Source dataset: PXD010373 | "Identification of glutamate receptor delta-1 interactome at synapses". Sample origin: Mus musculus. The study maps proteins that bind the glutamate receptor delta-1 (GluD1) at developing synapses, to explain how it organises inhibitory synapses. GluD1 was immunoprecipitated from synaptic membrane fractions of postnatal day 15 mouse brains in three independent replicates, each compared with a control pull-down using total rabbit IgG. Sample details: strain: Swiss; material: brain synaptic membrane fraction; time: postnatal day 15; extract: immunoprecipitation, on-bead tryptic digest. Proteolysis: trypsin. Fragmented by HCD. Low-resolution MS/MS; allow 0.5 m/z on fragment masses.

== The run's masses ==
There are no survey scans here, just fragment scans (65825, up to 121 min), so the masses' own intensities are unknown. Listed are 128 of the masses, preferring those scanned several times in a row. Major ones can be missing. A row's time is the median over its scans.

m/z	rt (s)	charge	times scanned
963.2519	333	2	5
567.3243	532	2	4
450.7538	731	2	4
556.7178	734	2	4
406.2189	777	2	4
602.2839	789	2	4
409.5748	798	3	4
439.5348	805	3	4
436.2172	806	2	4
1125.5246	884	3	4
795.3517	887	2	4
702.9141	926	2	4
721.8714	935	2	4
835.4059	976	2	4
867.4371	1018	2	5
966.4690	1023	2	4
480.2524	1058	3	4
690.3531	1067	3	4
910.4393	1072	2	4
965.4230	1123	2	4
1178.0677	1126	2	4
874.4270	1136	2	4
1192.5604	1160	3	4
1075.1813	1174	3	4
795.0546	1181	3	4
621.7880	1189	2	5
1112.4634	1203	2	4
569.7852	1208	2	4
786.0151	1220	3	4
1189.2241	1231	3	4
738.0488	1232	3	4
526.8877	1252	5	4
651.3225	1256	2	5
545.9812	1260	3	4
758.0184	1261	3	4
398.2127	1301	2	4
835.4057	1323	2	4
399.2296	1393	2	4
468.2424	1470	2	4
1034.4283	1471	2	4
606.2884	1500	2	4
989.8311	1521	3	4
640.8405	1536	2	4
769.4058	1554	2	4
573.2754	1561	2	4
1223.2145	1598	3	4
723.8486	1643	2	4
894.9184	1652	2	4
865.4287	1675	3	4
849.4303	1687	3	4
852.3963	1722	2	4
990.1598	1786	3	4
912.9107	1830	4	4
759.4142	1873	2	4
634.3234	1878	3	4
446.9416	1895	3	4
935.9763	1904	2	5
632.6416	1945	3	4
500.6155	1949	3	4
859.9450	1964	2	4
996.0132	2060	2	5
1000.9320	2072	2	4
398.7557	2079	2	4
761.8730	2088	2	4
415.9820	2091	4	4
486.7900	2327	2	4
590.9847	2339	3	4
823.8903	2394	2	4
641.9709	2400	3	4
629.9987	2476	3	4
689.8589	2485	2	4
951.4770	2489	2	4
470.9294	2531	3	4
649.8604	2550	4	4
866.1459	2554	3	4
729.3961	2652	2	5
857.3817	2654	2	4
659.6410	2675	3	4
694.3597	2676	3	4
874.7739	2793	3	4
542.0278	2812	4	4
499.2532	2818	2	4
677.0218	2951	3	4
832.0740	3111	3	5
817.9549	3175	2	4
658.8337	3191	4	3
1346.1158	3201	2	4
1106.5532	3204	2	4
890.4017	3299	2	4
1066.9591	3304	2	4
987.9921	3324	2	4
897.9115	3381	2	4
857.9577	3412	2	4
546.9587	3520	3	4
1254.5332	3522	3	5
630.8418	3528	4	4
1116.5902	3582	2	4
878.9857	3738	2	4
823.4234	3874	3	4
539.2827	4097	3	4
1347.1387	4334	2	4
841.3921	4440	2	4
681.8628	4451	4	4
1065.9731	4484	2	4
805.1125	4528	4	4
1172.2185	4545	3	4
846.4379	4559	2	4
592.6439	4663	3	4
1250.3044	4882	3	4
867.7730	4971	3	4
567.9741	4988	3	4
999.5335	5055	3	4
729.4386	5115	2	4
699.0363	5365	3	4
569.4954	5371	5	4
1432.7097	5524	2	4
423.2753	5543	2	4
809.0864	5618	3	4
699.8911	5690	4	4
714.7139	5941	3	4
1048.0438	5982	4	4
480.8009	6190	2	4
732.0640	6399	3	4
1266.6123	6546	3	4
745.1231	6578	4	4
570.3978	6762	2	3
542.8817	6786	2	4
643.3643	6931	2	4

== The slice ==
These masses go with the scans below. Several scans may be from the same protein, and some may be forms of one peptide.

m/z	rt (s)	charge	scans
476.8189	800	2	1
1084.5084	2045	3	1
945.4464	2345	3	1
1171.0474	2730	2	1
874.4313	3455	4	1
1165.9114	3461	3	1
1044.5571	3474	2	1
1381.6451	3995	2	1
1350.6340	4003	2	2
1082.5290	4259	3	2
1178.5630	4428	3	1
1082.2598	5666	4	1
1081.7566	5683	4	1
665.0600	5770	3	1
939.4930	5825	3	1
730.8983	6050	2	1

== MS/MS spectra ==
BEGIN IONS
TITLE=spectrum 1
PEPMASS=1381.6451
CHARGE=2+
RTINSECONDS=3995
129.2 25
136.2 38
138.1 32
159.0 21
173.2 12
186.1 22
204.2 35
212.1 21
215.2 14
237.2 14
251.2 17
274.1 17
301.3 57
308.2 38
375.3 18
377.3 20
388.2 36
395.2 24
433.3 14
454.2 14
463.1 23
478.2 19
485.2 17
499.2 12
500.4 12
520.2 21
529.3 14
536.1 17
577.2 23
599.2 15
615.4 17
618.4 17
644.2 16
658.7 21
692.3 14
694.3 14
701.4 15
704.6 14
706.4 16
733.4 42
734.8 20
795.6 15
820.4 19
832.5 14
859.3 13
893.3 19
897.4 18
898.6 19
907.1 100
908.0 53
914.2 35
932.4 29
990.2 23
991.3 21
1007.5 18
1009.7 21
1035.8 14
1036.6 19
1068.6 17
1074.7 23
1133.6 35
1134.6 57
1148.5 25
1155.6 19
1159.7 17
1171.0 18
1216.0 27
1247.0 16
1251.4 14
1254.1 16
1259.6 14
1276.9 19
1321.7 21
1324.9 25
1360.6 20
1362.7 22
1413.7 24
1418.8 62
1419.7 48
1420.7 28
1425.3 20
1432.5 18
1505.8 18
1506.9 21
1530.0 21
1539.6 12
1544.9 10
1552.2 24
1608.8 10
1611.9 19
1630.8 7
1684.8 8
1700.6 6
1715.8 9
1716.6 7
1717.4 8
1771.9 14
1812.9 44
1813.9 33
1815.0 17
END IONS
Peptide candidates: {"GYSYFTGSSPPLSPSTPSESPTFSPGK": 0.99}
Peak annotations:
  136.2 imm. Y
  186.1 y2-H2O
  204.2 y2
  301.3 y3
  308.2 b3
  388.2 y4
  618.4 b5 or y6-H2O
  701.4 b6-H2O
  733.4 y7
  820.4 y8
  907.1 y18++
  932.4 b9-H2O or y9-NH3
  1036.6 y10
  1133.6 y11
  1321.7 y13
  1413.7 a14
  1418.8 y14
  1419.7 y14 isotope
  1505.8 y15
  1506.9 y15 isotope
  1611.9 b16-H2O
  1715.8 y17
  1812.9 y18

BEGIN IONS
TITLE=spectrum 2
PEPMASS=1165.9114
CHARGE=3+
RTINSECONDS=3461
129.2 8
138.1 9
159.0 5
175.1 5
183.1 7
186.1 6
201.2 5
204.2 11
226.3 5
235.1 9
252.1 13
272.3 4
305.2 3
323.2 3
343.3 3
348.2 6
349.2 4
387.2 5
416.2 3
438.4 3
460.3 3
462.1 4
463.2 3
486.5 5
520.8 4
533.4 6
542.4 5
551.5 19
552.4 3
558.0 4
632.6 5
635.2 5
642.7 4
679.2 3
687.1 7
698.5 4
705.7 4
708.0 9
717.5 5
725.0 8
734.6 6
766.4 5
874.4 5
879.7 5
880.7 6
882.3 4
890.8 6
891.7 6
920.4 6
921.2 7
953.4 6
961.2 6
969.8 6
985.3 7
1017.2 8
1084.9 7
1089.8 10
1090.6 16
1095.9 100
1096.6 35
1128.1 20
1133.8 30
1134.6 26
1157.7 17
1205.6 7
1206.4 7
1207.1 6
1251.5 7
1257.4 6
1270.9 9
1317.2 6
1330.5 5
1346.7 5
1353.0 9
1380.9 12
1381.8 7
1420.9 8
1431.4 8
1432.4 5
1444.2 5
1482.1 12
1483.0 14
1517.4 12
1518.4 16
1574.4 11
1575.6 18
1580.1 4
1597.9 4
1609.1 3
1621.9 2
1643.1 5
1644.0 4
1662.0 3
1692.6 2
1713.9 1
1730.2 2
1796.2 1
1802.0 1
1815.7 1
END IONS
Peptide candidates: {"LPHNATTGYEELLSEAGPAEPTDSSGALQGGLRR with an M+1 precursor": 0.90}
Peak annotations:
  175.1 y1
  183.1 a2
  348.2 b3
  462.1 b4
  533.4 b5
  551.5 y11++
  708.0 y14++
  717.5 b7-H2O
  920.4 y19++
  1089.8 b21++
  1095.9 y32+++
  1128.1 y33+++
  1270.9 y25++
  1380.9 y27++
  1431.4 y28++
  1482.1 y29++
  1517.4 y30++ or b31-H2O++
  1597.9 y16-NH3

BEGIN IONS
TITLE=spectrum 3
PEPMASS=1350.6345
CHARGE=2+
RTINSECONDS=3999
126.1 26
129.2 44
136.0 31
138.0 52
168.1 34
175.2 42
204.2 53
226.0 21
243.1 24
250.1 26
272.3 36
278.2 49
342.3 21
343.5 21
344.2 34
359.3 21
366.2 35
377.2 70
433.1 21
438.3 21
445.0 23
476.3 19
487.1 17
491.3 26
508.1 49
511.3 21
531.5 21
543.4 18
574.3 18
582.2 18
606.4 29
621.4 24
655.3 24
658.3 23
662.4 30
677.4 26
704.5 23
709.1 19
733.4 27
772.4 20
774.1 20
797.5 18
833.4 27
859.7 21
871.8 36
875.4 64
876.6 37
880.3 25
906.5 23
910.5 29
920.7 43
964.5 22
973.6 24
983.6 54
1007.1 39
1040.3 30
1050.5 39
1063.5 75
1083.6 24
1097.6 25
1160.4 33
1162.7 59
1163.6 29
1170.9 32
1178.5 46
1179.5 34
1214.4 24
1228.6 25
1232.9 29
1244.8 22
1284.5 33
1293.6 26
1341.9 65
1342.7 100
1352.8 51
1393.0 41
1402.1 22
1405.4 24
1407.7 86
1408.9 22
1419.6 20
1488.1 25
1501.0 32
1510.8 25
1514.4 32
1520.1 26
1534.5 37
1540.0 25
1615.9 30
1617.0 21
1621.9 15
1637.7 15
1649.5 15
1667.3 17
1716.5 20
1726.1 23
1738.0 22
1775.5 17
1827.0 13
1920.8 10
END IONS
Peptide candidates: {"NYVMIDDISELTKDSTPTASESQR": 0.99}
Peak annotations:
  136.0 imm. Y
  175.2 y1
  250.1 a2
  278.2 b2
  359.3 b3-H2O
  377.2 b3
  491.3 b4-NH3
  508.1 b4
  606.4 y5
  621.4 b5
  677.4 y6
  704.5 y13++
  833.4 b7-H2O
  875.4 y8
  876.6 y8 isotope
  964.5 b8
  1063.5 y10
  1162.7 y21++
  1178.5 y11
  1179.5 y11 isotope
  1293.6 b11
  1341.9 precursor-H2O++
  1407.7 y13
  1637.7 b14

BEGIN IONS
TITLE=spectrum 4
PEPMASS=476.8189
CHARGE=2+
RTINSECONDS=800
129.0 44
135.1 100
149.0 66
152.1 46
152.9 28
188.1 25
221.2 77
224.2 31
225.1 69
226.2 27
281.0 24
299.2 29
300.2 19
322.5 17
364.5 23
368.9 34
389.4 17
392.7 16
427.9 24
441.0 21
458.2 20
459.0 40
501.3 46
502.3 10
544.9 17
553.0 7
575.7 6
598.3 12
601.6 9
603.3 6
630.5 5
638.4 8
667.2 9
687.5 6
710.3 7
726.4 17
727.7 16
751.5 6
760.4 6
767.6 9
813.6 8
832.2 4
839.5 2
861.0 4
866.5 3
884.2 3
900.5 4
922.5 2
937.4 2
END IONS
Peptide candidates: {"KPPKINKK": 0.90}
Peak annotations:
  364.5 y6++
  389.4 y3
  630.5 y5

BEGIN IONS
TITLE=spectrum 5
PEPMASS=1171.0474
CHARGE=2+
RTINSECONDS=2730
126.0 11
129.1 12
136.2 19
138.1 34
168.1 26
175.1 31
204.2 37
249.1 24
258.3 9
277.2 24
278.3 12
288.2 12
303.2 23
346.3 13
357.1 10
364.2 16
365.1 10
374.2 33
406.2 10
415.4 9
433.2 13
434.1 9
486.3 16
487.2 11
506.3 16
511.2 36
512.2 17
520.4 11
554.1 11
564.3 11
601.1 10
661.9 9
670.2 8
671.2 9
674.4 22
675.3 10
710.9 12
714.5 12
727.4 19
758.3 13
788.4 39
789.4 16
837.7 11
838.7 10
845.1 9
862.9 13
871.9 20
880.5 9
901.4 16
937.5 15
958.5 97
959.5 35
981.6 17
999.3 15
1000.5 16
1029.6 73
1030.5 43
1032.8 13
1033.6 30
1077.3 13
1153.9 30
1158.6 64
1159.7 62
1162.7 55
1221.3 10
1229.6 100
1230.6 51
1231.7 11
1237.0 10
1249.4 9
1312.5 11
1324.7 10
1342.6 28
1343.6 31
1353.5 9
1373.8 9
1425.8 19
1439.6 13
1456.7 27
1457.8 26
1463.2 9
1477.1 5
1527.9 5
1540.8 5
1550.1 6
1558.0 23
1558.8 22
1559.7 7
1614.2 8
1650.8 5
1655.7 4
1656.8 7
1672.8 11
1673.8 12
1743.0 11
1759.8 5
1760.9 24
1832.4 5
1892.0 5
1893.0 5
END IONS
Peptide candidates: {"LYSSMSDTNLAEAGLNYHAQR": 0.99}
Peak annotations:
  136.2 imm. Y
  175.1 y1
  249.1 a2
  277.2 b2
  303.2 y2
  346.3 b3-H2O
  357.1 y3-NH3
  364.2 b3
  374.2 y3
  433.2 b4-H2O
  511.2 y4
  564.3 b5-H2O
  674.4 y5
  675.3 y5 isotope
  788.4 y6
  789.4 y6 isotope
  880.5 y16++
  901.4 y7
  958.5 y8
  959.5 y8 isotope
  999.3 b9
  1029.6 y9
  1030.5 y9 isotope
  1158.6 y10
  1229.6 y11
  1230.6 y11 isotope
  1312.5 b12
  1324.7 y12-H2O
  1342.6 y12
  1456.7 y13
  1457.8 y13 isotope
  1540.8 y14-NH3
  1650.8 b16-NH3
  1655.7 y15-NH3
  1672.8 y15
  1673.8 y15 isotope
  1759.8 y16

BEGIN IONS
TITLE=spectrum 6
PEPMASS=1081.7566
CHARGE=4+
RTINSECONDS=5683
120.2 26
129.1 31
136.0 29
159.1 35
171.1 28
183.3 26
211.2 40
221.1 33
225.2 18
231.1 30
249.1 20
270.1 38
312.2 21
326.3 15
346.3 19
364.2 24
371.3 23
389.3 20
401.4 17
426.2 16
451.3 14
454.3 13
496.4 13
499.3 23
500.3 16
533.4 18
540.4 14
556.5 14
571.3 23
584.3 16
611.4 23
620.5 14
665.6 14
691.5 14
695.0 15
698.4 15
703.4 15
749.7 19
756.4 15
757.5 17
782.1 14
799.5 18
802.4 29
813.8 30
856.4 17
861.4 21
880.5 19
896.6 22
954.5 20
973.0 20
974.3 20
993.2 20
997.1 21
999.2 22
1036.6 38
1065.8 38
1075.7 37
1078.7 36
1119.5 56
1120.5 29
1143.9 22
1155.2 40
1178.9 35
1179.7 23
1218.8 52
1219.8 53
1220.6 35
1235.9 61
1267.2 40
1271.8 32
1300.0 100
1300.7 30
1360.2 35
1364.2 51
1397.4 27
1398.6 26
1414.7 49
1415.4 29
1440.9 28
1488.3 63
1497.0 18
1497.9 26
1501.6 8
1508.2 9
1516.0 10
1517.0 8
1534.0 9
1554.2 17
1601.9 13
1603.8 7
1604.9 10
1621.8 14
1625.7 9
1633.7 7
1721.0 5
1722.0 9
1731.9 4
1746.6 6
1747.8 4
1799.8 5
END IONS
Peptide candidates: {"FTDYGNYEEVLLSNIKPVQTEAWEEEGTYDHTIEFR with an M+1 precursor": 0.50, "FTDYGNYEEVLLSNIKPVQ[Deamidated]TEAWEEEGTYDHTIEFR": 0.10, "FTDYGNYEEVLLSN[Deamidated]IKPVQTEAWEEEGTYDHTIEFR": 0.10}
Peak annotations (best match):
  120.2 imm. F
  136.0 imm. Y
  159.1 imm. W
  221.1 a2
  231.1 b2-H2O
  249.1 b2
  364.2 b3
  451.3 y3
  584.3 b5
  665.6 y5
  698.4 b6
  802.4 y6
  861.4 b7
  1119.5 b9
  1120.5 b9 isotope
  1155.2 y29+++
  1414.7 b24++
  1497.0 y25++
  1625.7 y13
  1731.9 y29++

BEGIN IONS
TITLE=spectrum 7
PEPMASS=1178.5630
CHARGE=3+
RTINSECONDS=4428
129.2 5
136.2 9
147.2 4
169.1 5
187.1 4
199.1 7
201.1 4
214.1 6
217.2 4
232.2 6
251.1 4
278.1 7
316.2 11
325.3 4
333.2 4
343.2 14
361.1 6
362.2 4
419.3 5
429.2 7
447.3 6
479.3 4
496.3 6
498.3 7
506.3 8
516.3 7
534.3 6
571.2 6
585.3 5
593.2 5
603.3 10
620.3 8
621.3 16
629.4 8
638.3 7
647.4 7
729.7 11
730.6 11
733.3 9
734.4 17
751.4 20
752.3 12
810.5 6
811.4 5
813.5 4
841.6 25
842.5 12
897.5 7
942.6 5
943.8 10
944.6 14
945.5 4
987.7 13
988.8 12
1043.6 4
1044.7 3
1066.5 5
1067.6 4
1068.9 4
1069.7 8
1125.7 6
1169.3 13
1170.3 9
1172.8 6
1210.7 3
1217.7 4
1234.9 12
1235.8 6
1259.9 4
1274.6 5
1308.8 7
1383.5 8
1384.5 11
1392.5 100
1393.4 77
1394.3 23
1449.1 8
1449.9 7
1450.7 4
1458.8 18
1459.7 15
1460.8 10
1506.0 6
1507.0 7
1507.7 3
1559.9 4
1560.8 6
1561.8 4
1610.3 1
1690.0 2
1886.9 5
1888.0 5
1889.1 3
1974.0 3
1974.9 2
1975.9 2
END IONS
Peptide candidates: {"SGSEYNLPAFMSLYSPTETPSGSSTTPSSGRPLK": 0.99}
Peak annotations:
  129.2 y1-H2O
  136.2 imm. Y
  147.2 y1
  214.1 b3-H2O
  232.2 b3
  333.2 a4
  343.2 b4-H2O
  361.1 b4
  506.3 b5-H2O
  620.3 b6-H2O
  621.3 b6-NH3
  638.3 b6
  733.3 b7-H2O
  734.4 b7-NH3
  751.4 b7
  752.3 b7 isotope
  841.6 y8
  842.5 y8 isotope
  942.6 y9
  943.8 y19++
  987.7 y20++
  1043.6 y10
  1044.7 y10 isotope
  1066.5 b10
  1067.6 b10 isotope
  1125.7 y22++
  1169.3 y23++
  1172.8 precursor-H2O+++
  1217.7 y12
  1234.9 y24++
  1274.6 y13
  1383.5 y27-H2O++
  1392.5 y27++
  1449.1 y28++
  1458.8 y15
  1459.7 y15 isotope
  1506.0 y29++
  1559.9 y16
  1560.8 b14
  1561.8 b14 isotope
  1886.9 y19
  1888.0 y19 isotope
  1974.0 y20

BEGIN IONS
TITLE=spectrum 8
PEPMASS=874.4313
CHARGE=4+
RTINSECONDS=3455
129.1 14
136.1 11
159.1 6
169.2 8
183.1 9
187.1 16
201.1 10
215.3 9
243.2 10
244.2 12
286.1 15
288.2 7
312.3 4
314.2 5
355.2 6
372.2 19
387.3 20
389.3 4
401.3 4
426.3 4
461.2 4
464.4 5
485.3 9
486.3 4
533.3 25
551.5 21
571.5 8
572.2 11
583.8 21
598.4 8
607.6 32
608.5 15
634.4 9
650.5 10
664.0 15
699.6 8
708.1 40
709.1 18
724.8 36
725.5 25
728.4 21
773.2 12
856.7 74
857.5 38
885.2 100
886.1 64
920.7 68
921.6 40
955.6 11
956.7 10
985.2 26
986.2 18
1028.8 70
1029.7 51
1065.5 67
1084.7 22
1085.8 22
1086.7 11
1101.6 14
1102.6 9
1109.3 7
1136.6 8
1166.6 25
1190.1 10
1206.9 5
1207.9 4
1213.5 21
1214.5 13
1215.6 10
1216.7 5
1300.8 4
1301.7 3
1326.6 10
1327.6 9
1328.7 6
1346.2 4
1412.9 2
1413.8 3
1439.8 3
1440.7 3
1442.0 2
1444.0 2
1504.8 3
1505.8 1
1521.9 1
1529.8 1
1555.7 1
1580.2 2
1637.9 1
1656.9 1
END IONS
Peptide candidates: {"LPHNATTGYEELLSEAGPAEPTDSSGALQGGLRR": 0.90}
Peak annotations:
  136.1 imm. Y
  183.1 a2
  314.2 y2-NH3
  426.3 y3-H2O
  464.4 y9++
  533.3 b5
  551.5 y11++
  571.5 y17+++
  607.6 b11++
  634.4 b6
  664.0 b12++
  708.1 y14++
  856.7 y17++
  885.2 y18++
  920.7 y19++
  955.6 b9
  985.2 y20++
  1028.8 y21++
  1084.7 b10 or y11-NH3
  1101.6 y11
  1102.6 y11 isotope
  1213.5 b11
  1214.5 b11 isotope
  1300.8 y13-NH3
  1301.7 y13-NH3 isotope
  1326.6 b12
  1327.6 b12 isotope
  1439.8 b13

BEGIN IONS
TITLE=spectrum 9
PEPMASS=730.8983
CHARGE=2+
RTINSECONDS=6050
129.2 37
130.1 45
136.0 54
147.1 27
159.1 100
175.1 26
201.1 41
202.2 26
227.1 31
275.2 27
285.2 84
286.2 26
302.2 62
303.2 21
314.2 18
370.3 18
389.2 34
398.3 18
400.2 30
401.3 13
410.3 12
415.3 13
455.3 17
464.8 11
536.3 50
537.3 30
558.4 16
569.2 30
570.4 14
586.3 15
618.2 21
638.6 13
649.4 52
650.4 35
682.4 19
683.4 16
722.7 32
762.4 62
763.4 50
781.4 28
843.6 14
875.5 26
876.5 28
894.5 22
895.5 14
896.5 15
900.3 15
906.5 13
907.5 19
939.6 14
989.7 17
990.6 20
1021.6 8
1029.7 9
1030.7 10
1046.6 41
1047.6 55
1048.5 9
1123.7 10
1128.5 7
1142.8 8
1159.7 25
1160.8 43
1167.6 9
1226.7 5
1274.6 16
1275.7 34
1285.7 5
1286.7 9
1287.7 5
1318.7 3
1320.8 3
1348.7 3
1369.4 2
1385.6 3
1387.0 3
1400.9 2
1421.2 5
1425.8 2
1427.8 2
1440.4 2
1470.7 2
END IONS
Peptide candidates: {"WDLGNLLLFNGAK": 0.99}
Peak annotations:
  129.2 y1-H2O
  130.1 y1-NH3
  147.1 y1
  275.2 y3
  302.2 b2
  389.2 y4
  415.3 b3
  536.3 y5
  558.4 a5
  569.2 b5-NH3
  570.4 b5-NH3 isotope
  586.3 b5
  649.4 y6
  682.4 b6-NH3
  722.7 precursor-NH3++
  762.4 y7
  875.5 y8
  907.5 b8-H2O
  989.7 y9
  1046.6 y10
  1142.8 y11-NH3
  1159.7 y11
  1226.7 b11-NH3
  1274.6 y12
  1286.7 a12

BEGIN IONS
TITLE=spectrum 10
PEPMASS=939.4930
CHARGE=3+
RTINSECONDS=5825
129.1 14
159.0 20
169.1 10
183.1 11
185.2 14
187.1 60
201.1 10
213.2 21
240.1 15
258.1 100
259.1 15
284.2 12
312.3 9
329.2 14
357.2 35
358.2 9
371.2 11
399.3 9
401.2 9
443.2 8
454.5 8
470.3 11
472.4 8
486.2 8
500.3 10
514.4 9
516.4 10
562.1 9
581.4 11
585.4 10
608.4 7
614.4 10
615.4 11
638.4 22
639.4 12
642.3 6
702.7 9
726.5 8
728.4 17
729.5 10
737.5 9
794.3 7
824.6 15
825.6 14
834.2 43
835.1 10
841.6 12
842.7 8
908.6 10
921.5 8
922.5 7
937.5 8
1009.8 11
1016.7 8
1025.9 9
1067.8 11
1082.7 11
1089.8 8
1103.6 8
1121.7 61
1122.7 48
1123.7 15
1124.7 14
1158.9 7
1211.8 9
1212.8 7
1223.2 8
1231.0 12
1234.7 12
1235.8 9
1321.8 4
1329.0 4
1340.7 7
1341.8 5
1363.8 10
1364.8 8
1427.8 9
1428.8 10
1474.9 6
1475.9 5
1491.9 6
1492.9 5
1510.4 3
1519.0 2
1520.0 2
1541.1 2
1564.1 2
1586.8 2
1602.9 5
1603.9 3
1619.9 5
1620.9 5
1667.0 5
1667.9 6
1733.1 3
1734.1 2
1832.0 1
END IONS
Peptide candidates: {"DAAVLDVDGLDIQQELPSLSVGPSLHK": 0.99}
Peak annotations:
  129.1 y1-H2O
  159.0 a2
  169.1 b2-H2O
  187.1 b2
  240.1 b3-H2O
  258.1 b3
  284.2 y2
  329.2 a4
  357.2 b4
  358.2 b4 isotope
  470.3 b5
  581.4 y5
  585.4 b6
  638.4 y6
  737.5 y7
  824.6 y8
  937.5 y9
  1009.8 y19++
  1103.6 y11-H2O
  1121.7 y11
  1122.7 y11 isotope
  1231.0 y23++
  1234.7 y12
  1235.8 y12 isotope
  1363.8 y13
  1364.8 y13 isotope
  1474.9 y14-NH3
  1475.9 y14-NH3 isotope
  1491.9 y14
  1492.9 y14 isotope
  1602.9 y15-NH3
  1603.9 y15-NH3 isotope
  1619.9 y15
  1620.9 y15 isotope
  1667.9 a16
  1733.1 y16
  1734.1 y16 isotope

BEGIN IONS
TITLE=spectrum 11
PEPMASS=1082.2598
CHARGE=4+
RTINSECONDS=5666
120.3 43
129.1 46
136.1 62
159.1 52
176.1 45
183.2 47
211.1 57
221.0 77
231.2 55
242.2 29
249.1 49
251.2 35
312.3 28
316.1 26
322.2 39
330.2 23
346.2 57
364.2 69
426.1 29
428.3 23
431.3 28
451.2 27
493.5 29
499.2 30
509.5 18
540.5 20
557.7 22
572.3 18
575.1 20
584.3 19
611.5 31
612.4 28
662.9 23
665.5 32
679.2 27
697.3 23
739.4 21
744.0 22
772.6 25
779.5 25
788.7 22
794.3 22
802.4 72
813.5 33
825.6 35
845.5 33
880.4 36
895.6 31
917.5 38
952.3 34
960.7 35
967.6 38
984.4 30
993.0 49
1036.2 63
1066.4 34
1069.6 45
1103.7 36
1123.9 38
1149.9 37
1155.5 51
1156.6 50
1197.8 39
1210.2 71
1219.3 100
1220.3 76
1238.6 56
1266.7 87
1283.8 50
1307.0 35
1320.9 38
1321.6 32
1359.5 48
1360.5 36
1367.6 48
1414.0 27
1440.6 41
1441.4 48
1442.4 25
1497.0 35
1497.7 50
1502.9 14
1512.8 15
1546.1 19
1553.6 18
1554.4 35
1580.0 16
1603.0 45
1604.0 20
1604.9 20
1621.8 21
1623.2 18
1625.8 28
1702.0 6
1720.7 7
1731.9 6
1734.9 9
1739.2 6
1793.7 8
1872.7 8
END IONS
Peptide candidates: {"FTDYGNYEEVLLSNIKPVQTEAWEEEGTYDHTIEFR with an M+3 precursor": 0.95}
Peak annotations:
  136.1 imm. Y
  159.1 imm. W
  249.1 b2
  322.2 y2
  364.2 b3
  431.3 b7++
  451.2 y3
  499.2 a4
  584.3 b5
  665.5 y5
  802.4 y6
  813.5 y13++ or y20+++
  917.5 y7
  960.7 y24+++
  1036.2 y26+++
  1219.3 y20++
  1238.6 y10
  1320.9 y33+++
  1367.6 y11
  1414.0 b24++
  1440.6 y24++
  1497.0 y25++
  1553.6 y26++
  1603.0 y27++
  1625.8 y13
  1731.9 y29++
  1793.7 y14-H2O

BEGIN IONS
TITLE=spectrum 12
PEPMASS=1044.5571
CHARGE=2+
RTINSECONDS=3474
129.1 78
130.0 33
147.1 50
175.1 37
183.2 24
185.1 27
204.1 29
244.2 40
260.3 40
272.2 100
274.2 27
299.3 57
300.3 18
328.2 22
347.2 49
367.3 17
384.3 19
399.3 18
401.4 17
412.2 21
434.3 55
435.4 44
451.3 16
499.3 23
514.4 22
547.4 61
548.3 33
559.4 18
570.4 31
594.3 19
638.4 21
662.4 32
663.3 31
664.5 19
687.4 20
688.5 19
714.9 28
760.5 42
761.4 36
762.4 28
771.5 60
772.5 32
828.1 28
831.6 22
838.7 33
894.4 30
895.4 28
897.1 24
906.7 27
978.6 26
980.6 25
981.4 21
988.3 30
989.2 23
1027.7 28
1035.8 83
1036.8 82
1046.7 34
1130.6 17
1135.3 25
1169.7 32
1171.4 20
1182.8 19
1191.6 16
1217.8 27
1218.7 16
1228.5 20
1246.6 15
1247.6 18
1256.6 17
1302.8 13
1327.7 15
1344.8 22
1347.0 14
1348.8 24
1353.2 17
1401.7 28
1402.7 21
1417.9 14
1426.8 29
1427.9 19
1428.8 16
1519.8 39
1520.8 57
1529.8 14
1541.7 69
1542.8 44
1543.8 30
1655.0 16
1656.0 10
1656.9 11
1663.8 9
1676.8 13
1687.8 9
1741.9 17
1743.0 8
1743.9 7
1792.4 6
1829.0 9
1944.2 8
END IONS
Peptide candidates: {"LGQLFQGPGRDSAVDLSSLK": 0.99}
Peak annotations:
  129.1 y1-H2O
  147.1 y1
  260.3 y2
  299.3 b3
  347.2 y3
  384.3 a4
  412.2 b4
  434.3 y4
  547.4 y5
  559.4 b5
  662.4 y6
  687.4 b6
  771.5 b15++
  828.1 b16++
  988.3 y19++
  1035.8 precursor-H2O++
  1169.7 b11
  1247.6 y12
  1256.6 b12
  1327.7 b13
  1344.8 y13
  1401.7 y14
  1402.7 y14 isotope
  1426.8 b14
  1427.9 b14 isotope
  1529.8 y15
  1541.7 b15
  1542.8 b15 isotope
  1655.0 b16
  1656.0 b16 isotope
  1676.8 y16
  1741.9 b17
  1743.0 b17 isotope
  1829.0 b18

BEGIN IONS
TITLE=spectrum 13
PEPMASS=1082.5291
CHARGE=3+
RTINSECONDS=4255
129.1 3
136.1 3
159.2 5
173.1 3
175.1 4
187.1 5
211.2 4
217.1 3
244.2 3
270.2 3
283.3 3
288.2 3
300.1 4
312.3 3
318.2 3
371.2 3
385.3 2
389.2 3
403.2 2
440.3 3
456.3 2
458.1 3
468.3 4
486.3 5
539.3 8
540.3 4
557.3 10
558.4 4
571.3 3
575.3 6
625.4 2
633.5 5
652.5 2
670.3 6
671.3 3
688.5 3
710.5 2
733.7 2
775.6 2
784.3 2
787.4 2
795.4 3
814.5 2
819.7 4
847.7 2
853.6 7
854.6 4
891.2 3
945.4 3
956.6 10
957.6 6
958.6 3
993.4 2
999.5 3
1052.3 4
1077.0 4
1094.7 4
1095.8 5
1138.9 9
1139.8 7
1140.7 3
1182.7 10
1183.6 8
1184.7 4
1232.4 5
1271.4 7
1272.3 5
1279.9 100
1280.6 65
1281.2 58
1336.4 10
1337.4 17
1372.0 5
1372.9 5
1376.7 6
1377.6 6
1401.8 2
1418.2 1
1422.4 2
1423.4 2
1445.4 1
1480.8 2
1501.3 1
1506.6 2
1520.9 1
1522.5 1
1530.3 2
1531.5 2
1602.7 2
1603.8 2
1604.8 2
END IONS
Peptide candidates: {"SVTDTALPGQSSGPFYSPRDPEPPEPLTFR": 0.99}
Peak annotations:
  136.1 imm. Y
  159.2 a2
  175.1 y1
  187.1 b2
  270.2 b3-H2O
  288.2 b3
  385.3 b4-H2O
  403.2 b4
  486.3 b5-H2O
  557.3 b6-H2O
  558.4 b6-H2O isotope
  575.3 b6
  633.5 y5
  670.3 b7-H2O
  671.3 b7-H2O isotope
  688.5 b7
  956.6 y8
  957.6 y8 isotope
  1138.9 y20++
  1182.7 y10
  1279.9 y23++
  1280.6 b14-H2O or y11-NH3
  1336.4 y24++
  1422.4 y26++
  1530.3 y28++

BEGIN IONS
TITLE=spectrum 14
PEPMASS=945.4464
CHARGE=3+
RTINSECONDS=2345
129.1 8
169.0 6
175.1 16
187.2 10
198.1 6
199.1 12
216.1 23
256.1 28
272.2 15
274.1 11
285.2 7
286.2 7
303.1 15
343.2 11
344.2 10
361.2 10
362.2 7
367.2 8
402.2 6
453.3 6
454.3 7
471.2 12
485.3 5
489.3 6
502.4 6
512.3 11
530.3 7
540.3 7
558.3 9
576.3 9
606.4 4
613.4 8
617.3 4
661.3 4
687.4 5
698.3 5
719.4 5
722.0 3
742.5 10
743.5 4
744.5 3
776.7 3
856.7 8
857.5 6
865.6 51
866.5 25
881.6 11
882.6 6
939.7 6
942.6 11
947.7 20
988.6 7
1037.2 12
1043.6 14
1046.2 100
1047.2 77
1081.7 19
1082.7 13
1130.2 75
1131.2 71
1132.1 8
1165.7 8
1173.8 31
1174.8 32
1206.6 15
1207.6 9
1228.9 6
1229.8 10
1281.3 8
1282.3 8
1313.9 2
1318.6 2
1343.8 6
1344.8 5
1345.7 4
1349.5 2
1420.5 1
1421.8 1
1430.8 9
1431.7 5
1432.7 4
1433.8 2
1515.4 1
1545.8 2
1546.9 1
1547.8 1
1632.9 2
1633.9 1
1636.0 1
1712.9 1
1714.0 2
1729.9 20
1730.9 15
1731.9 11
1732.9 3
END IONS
Peptide candidates: {"SSVSQSPAPTYPSDSHYTSLEQNVPR": 0.99}
Peak annotations:
  175.1 b2 or y1
  256.1 b3-H2O
  272.2 y2
  274.1 b3
  343.2 b4-H2O
  361.2 b4
  471.2 b5-H2O
  485.3 y4
  489.3 b5
  558.3 b6-H2O
  576.3 b6
  613.4 y5
  742.5 y6
  743.5 y6 isotope
  865.6 y15++
  939.7 precursor-H2O+++
  942.6 y8
  988.6 y17-H2O++
  1037.2 y18-H2O++
  1043.6 y9
  1046.2 y18++
  1081.7 y19++
  1130.2 y20++
  1173.8 y21++
  1206.6 y10
  1207.6 y10 isotope
  1281.3 y23++
  1343.8 y11
  1344.8 y11 isotope
  1430.8 y12
  1431.7 y12 isotope
  1545.8 y13
  1546.9 y13 isotope
  1729.9 y15
  1730.9 y15 isotope

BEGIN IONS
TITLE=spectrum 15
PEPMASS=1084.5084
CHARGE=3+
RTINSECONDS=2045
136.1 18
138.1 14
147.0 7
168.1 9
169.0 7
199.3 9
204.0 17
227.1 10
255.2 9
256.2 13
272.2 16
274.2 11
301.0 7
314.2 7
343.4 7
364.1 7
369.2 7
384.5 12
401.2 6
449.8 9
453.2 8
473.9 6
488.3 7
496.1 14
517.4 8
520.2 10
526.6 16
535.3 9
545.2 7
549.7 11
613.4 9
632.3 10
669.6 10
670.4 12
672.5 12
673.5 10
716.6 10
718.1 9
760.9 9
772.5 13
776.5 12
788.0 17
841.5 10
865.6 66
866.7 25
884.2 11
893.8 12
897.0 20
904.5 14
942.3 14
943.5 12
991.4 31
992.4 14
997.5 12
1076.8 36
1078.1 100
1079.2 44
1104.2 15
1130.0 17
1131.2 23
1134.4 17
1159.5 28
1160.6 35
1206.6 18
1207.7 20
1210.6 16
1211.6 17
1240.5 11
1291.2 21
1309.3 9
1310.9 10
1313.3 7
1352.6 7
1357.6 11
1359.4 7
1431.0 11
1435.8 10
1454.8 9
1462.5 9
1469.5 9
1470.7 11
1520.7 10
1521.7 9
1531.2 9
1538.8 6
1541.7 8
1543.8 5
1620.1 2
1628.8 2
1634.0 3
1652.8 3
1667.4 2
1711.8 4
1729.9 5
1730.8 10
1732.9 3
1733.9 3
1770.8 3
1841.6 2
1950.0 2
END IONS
Peptide candidates: {"GSDRSSVSQSPAPTYPSDSHYTSLEQNVPR with an M+2 precursor": 0.99}
Peak annotations:
  136.1 imm. Y
  255.2 y2-NH3
  272.2 y2
  453.2 b9++
  496.1 b10++
  545.2 b11++
  613.4 y5
  672.5 y11++
  760.9 b15++
  776.5 b8
  865.6 y15++
  904.5 b9
  991.4 b10
  992.4 b10 isotope
  997.5 y17++ or y27+++
  1078.1 precursor-H2O+++
  1104.2 b21++
  1130.0 y20++
  1159.5 b12
  1206.6 y10
  1357.6 b14
  1520.7 b15
  1521.7 b15 isotope
  1711.8 y15-H2O
  1729.9 y15

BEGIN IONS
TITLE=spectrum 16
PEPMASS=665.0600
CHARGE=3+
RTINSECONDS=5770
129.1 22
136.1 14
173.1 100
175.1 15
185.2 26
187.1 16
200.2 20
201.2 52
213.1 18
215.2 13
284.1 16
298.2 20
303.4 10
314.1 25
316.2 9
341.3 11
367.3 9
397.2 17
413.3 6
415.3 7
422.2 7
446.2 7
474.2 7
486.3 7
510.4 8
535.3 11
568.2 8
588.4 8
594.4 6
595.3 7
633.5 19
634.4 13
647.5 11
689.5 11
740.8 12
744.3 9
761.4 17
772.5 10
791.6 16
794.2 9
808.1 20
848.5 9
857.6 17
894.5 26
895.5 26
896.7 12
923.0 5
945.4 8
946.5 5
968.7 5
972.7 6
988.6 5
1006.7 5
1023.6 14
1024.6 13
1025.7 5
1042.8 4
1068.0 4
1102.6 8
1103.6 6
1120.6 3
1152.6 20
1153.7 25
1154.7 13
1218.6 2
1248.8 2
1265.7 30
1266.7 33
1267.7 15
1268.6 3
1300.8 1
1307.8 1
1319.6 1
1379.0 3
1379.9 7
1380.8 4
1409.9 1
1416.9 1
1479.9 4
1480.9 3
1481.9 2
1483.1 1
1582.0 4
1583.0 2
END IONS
Peptide candidates: {"SLIVTTILEEPYVLFKK": 0.99}
Peak annotations:
  129.1 y1-H2O
  136.1 imm. Y
  173.1 a2
  201.2 b2
  314.1 b3
  413.3 b4
  422.2 y3
  535.3 y4
  633.5 y10++
  634.4 y5
  740.8 y12++
  894.5 y7
  1023.6 y8
  1152.6 y9
  1248.8 y10-NH3
  1265.7 y10
  1479.9 y12
  1480.9 y12 isotope

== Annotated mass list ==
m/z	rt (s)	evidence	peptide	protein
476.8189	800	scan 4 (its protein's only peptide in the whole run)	KPPKINKK	Cd72 (rests on one peptide)
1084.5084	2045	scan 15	GSDRSSVSQSPAPTYPSDSHYTSLEQNVPR with an M+2 precursor	Bsn
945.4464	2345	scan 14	SSVSQSPAPTYPSDSHYTSLEQNVPR	Bsn
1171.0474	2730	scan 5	LYSSMSDTNLAEAGLNYHAQR	Bsn
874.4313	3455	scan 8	LPHNATTGYEELLSEAGPAEPTDSSGALQGGLRR	Bsn
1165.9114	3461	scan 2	LPHNATTGYEELLSEAGPAEPTDSSGALQGGLRR with an M+1 precursor	Bsn
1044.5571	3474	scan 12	LGQLFQGPGRDSAVDLSSLK	Bsn
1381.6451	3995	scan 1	GYSYFTGSSPPLSPSTPSESPTFSPGK	Bsn
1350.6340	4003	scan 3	NYVMIDDISELTKDSTPTASESQR	Bsn
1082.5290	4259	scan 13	SVTDTALPGQSSGPFYSPRDPEPPEPLTFR	Bsn
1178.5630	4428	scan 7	SGSEYNLPAFMSLYSPTETPSGSSTTPSSGRPLK	Bsn
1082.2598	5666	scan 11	FTDYGNYEEVLLSNIKPVQTEAWEEEGTYDHTIEFR with an M+3 precursor	Tdrd3
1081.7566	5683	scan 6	FTDYGNYEEVLLSNIKPVQTEAWEEEGTYDHTIEFR with an M+1 precursor (only a guess)	Tdrd3, if the peptide is right
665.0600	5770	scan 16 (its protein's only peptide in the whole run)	SLIVTTILEEPYVLFKK	Grik2 (rests on one peptide)
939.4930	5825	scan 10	DAAVLDVDGLDIQQELPSLSVGPSLHK	Lyst
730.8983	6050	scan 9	WDLGNLLLFNGAK	Lyst

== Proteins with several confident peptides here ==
- Scans 1, 2, 3, 5, 7, 8, 12, 13, 14 and 15: 9 peptides of Protein bassoon (Bsn, O88737). These scans cover residues 907-940, 1159-1192, 1474-1500, 1932-1961, 1985-2025 and 3209-3262 of its 3942 residues.
- Scans 9 and 10: 2 peptides of Lysosomal-trafficking regulator (Lyst, P97412). These scans cover residues 833-859 and 1659-1671 of its 3788 residues.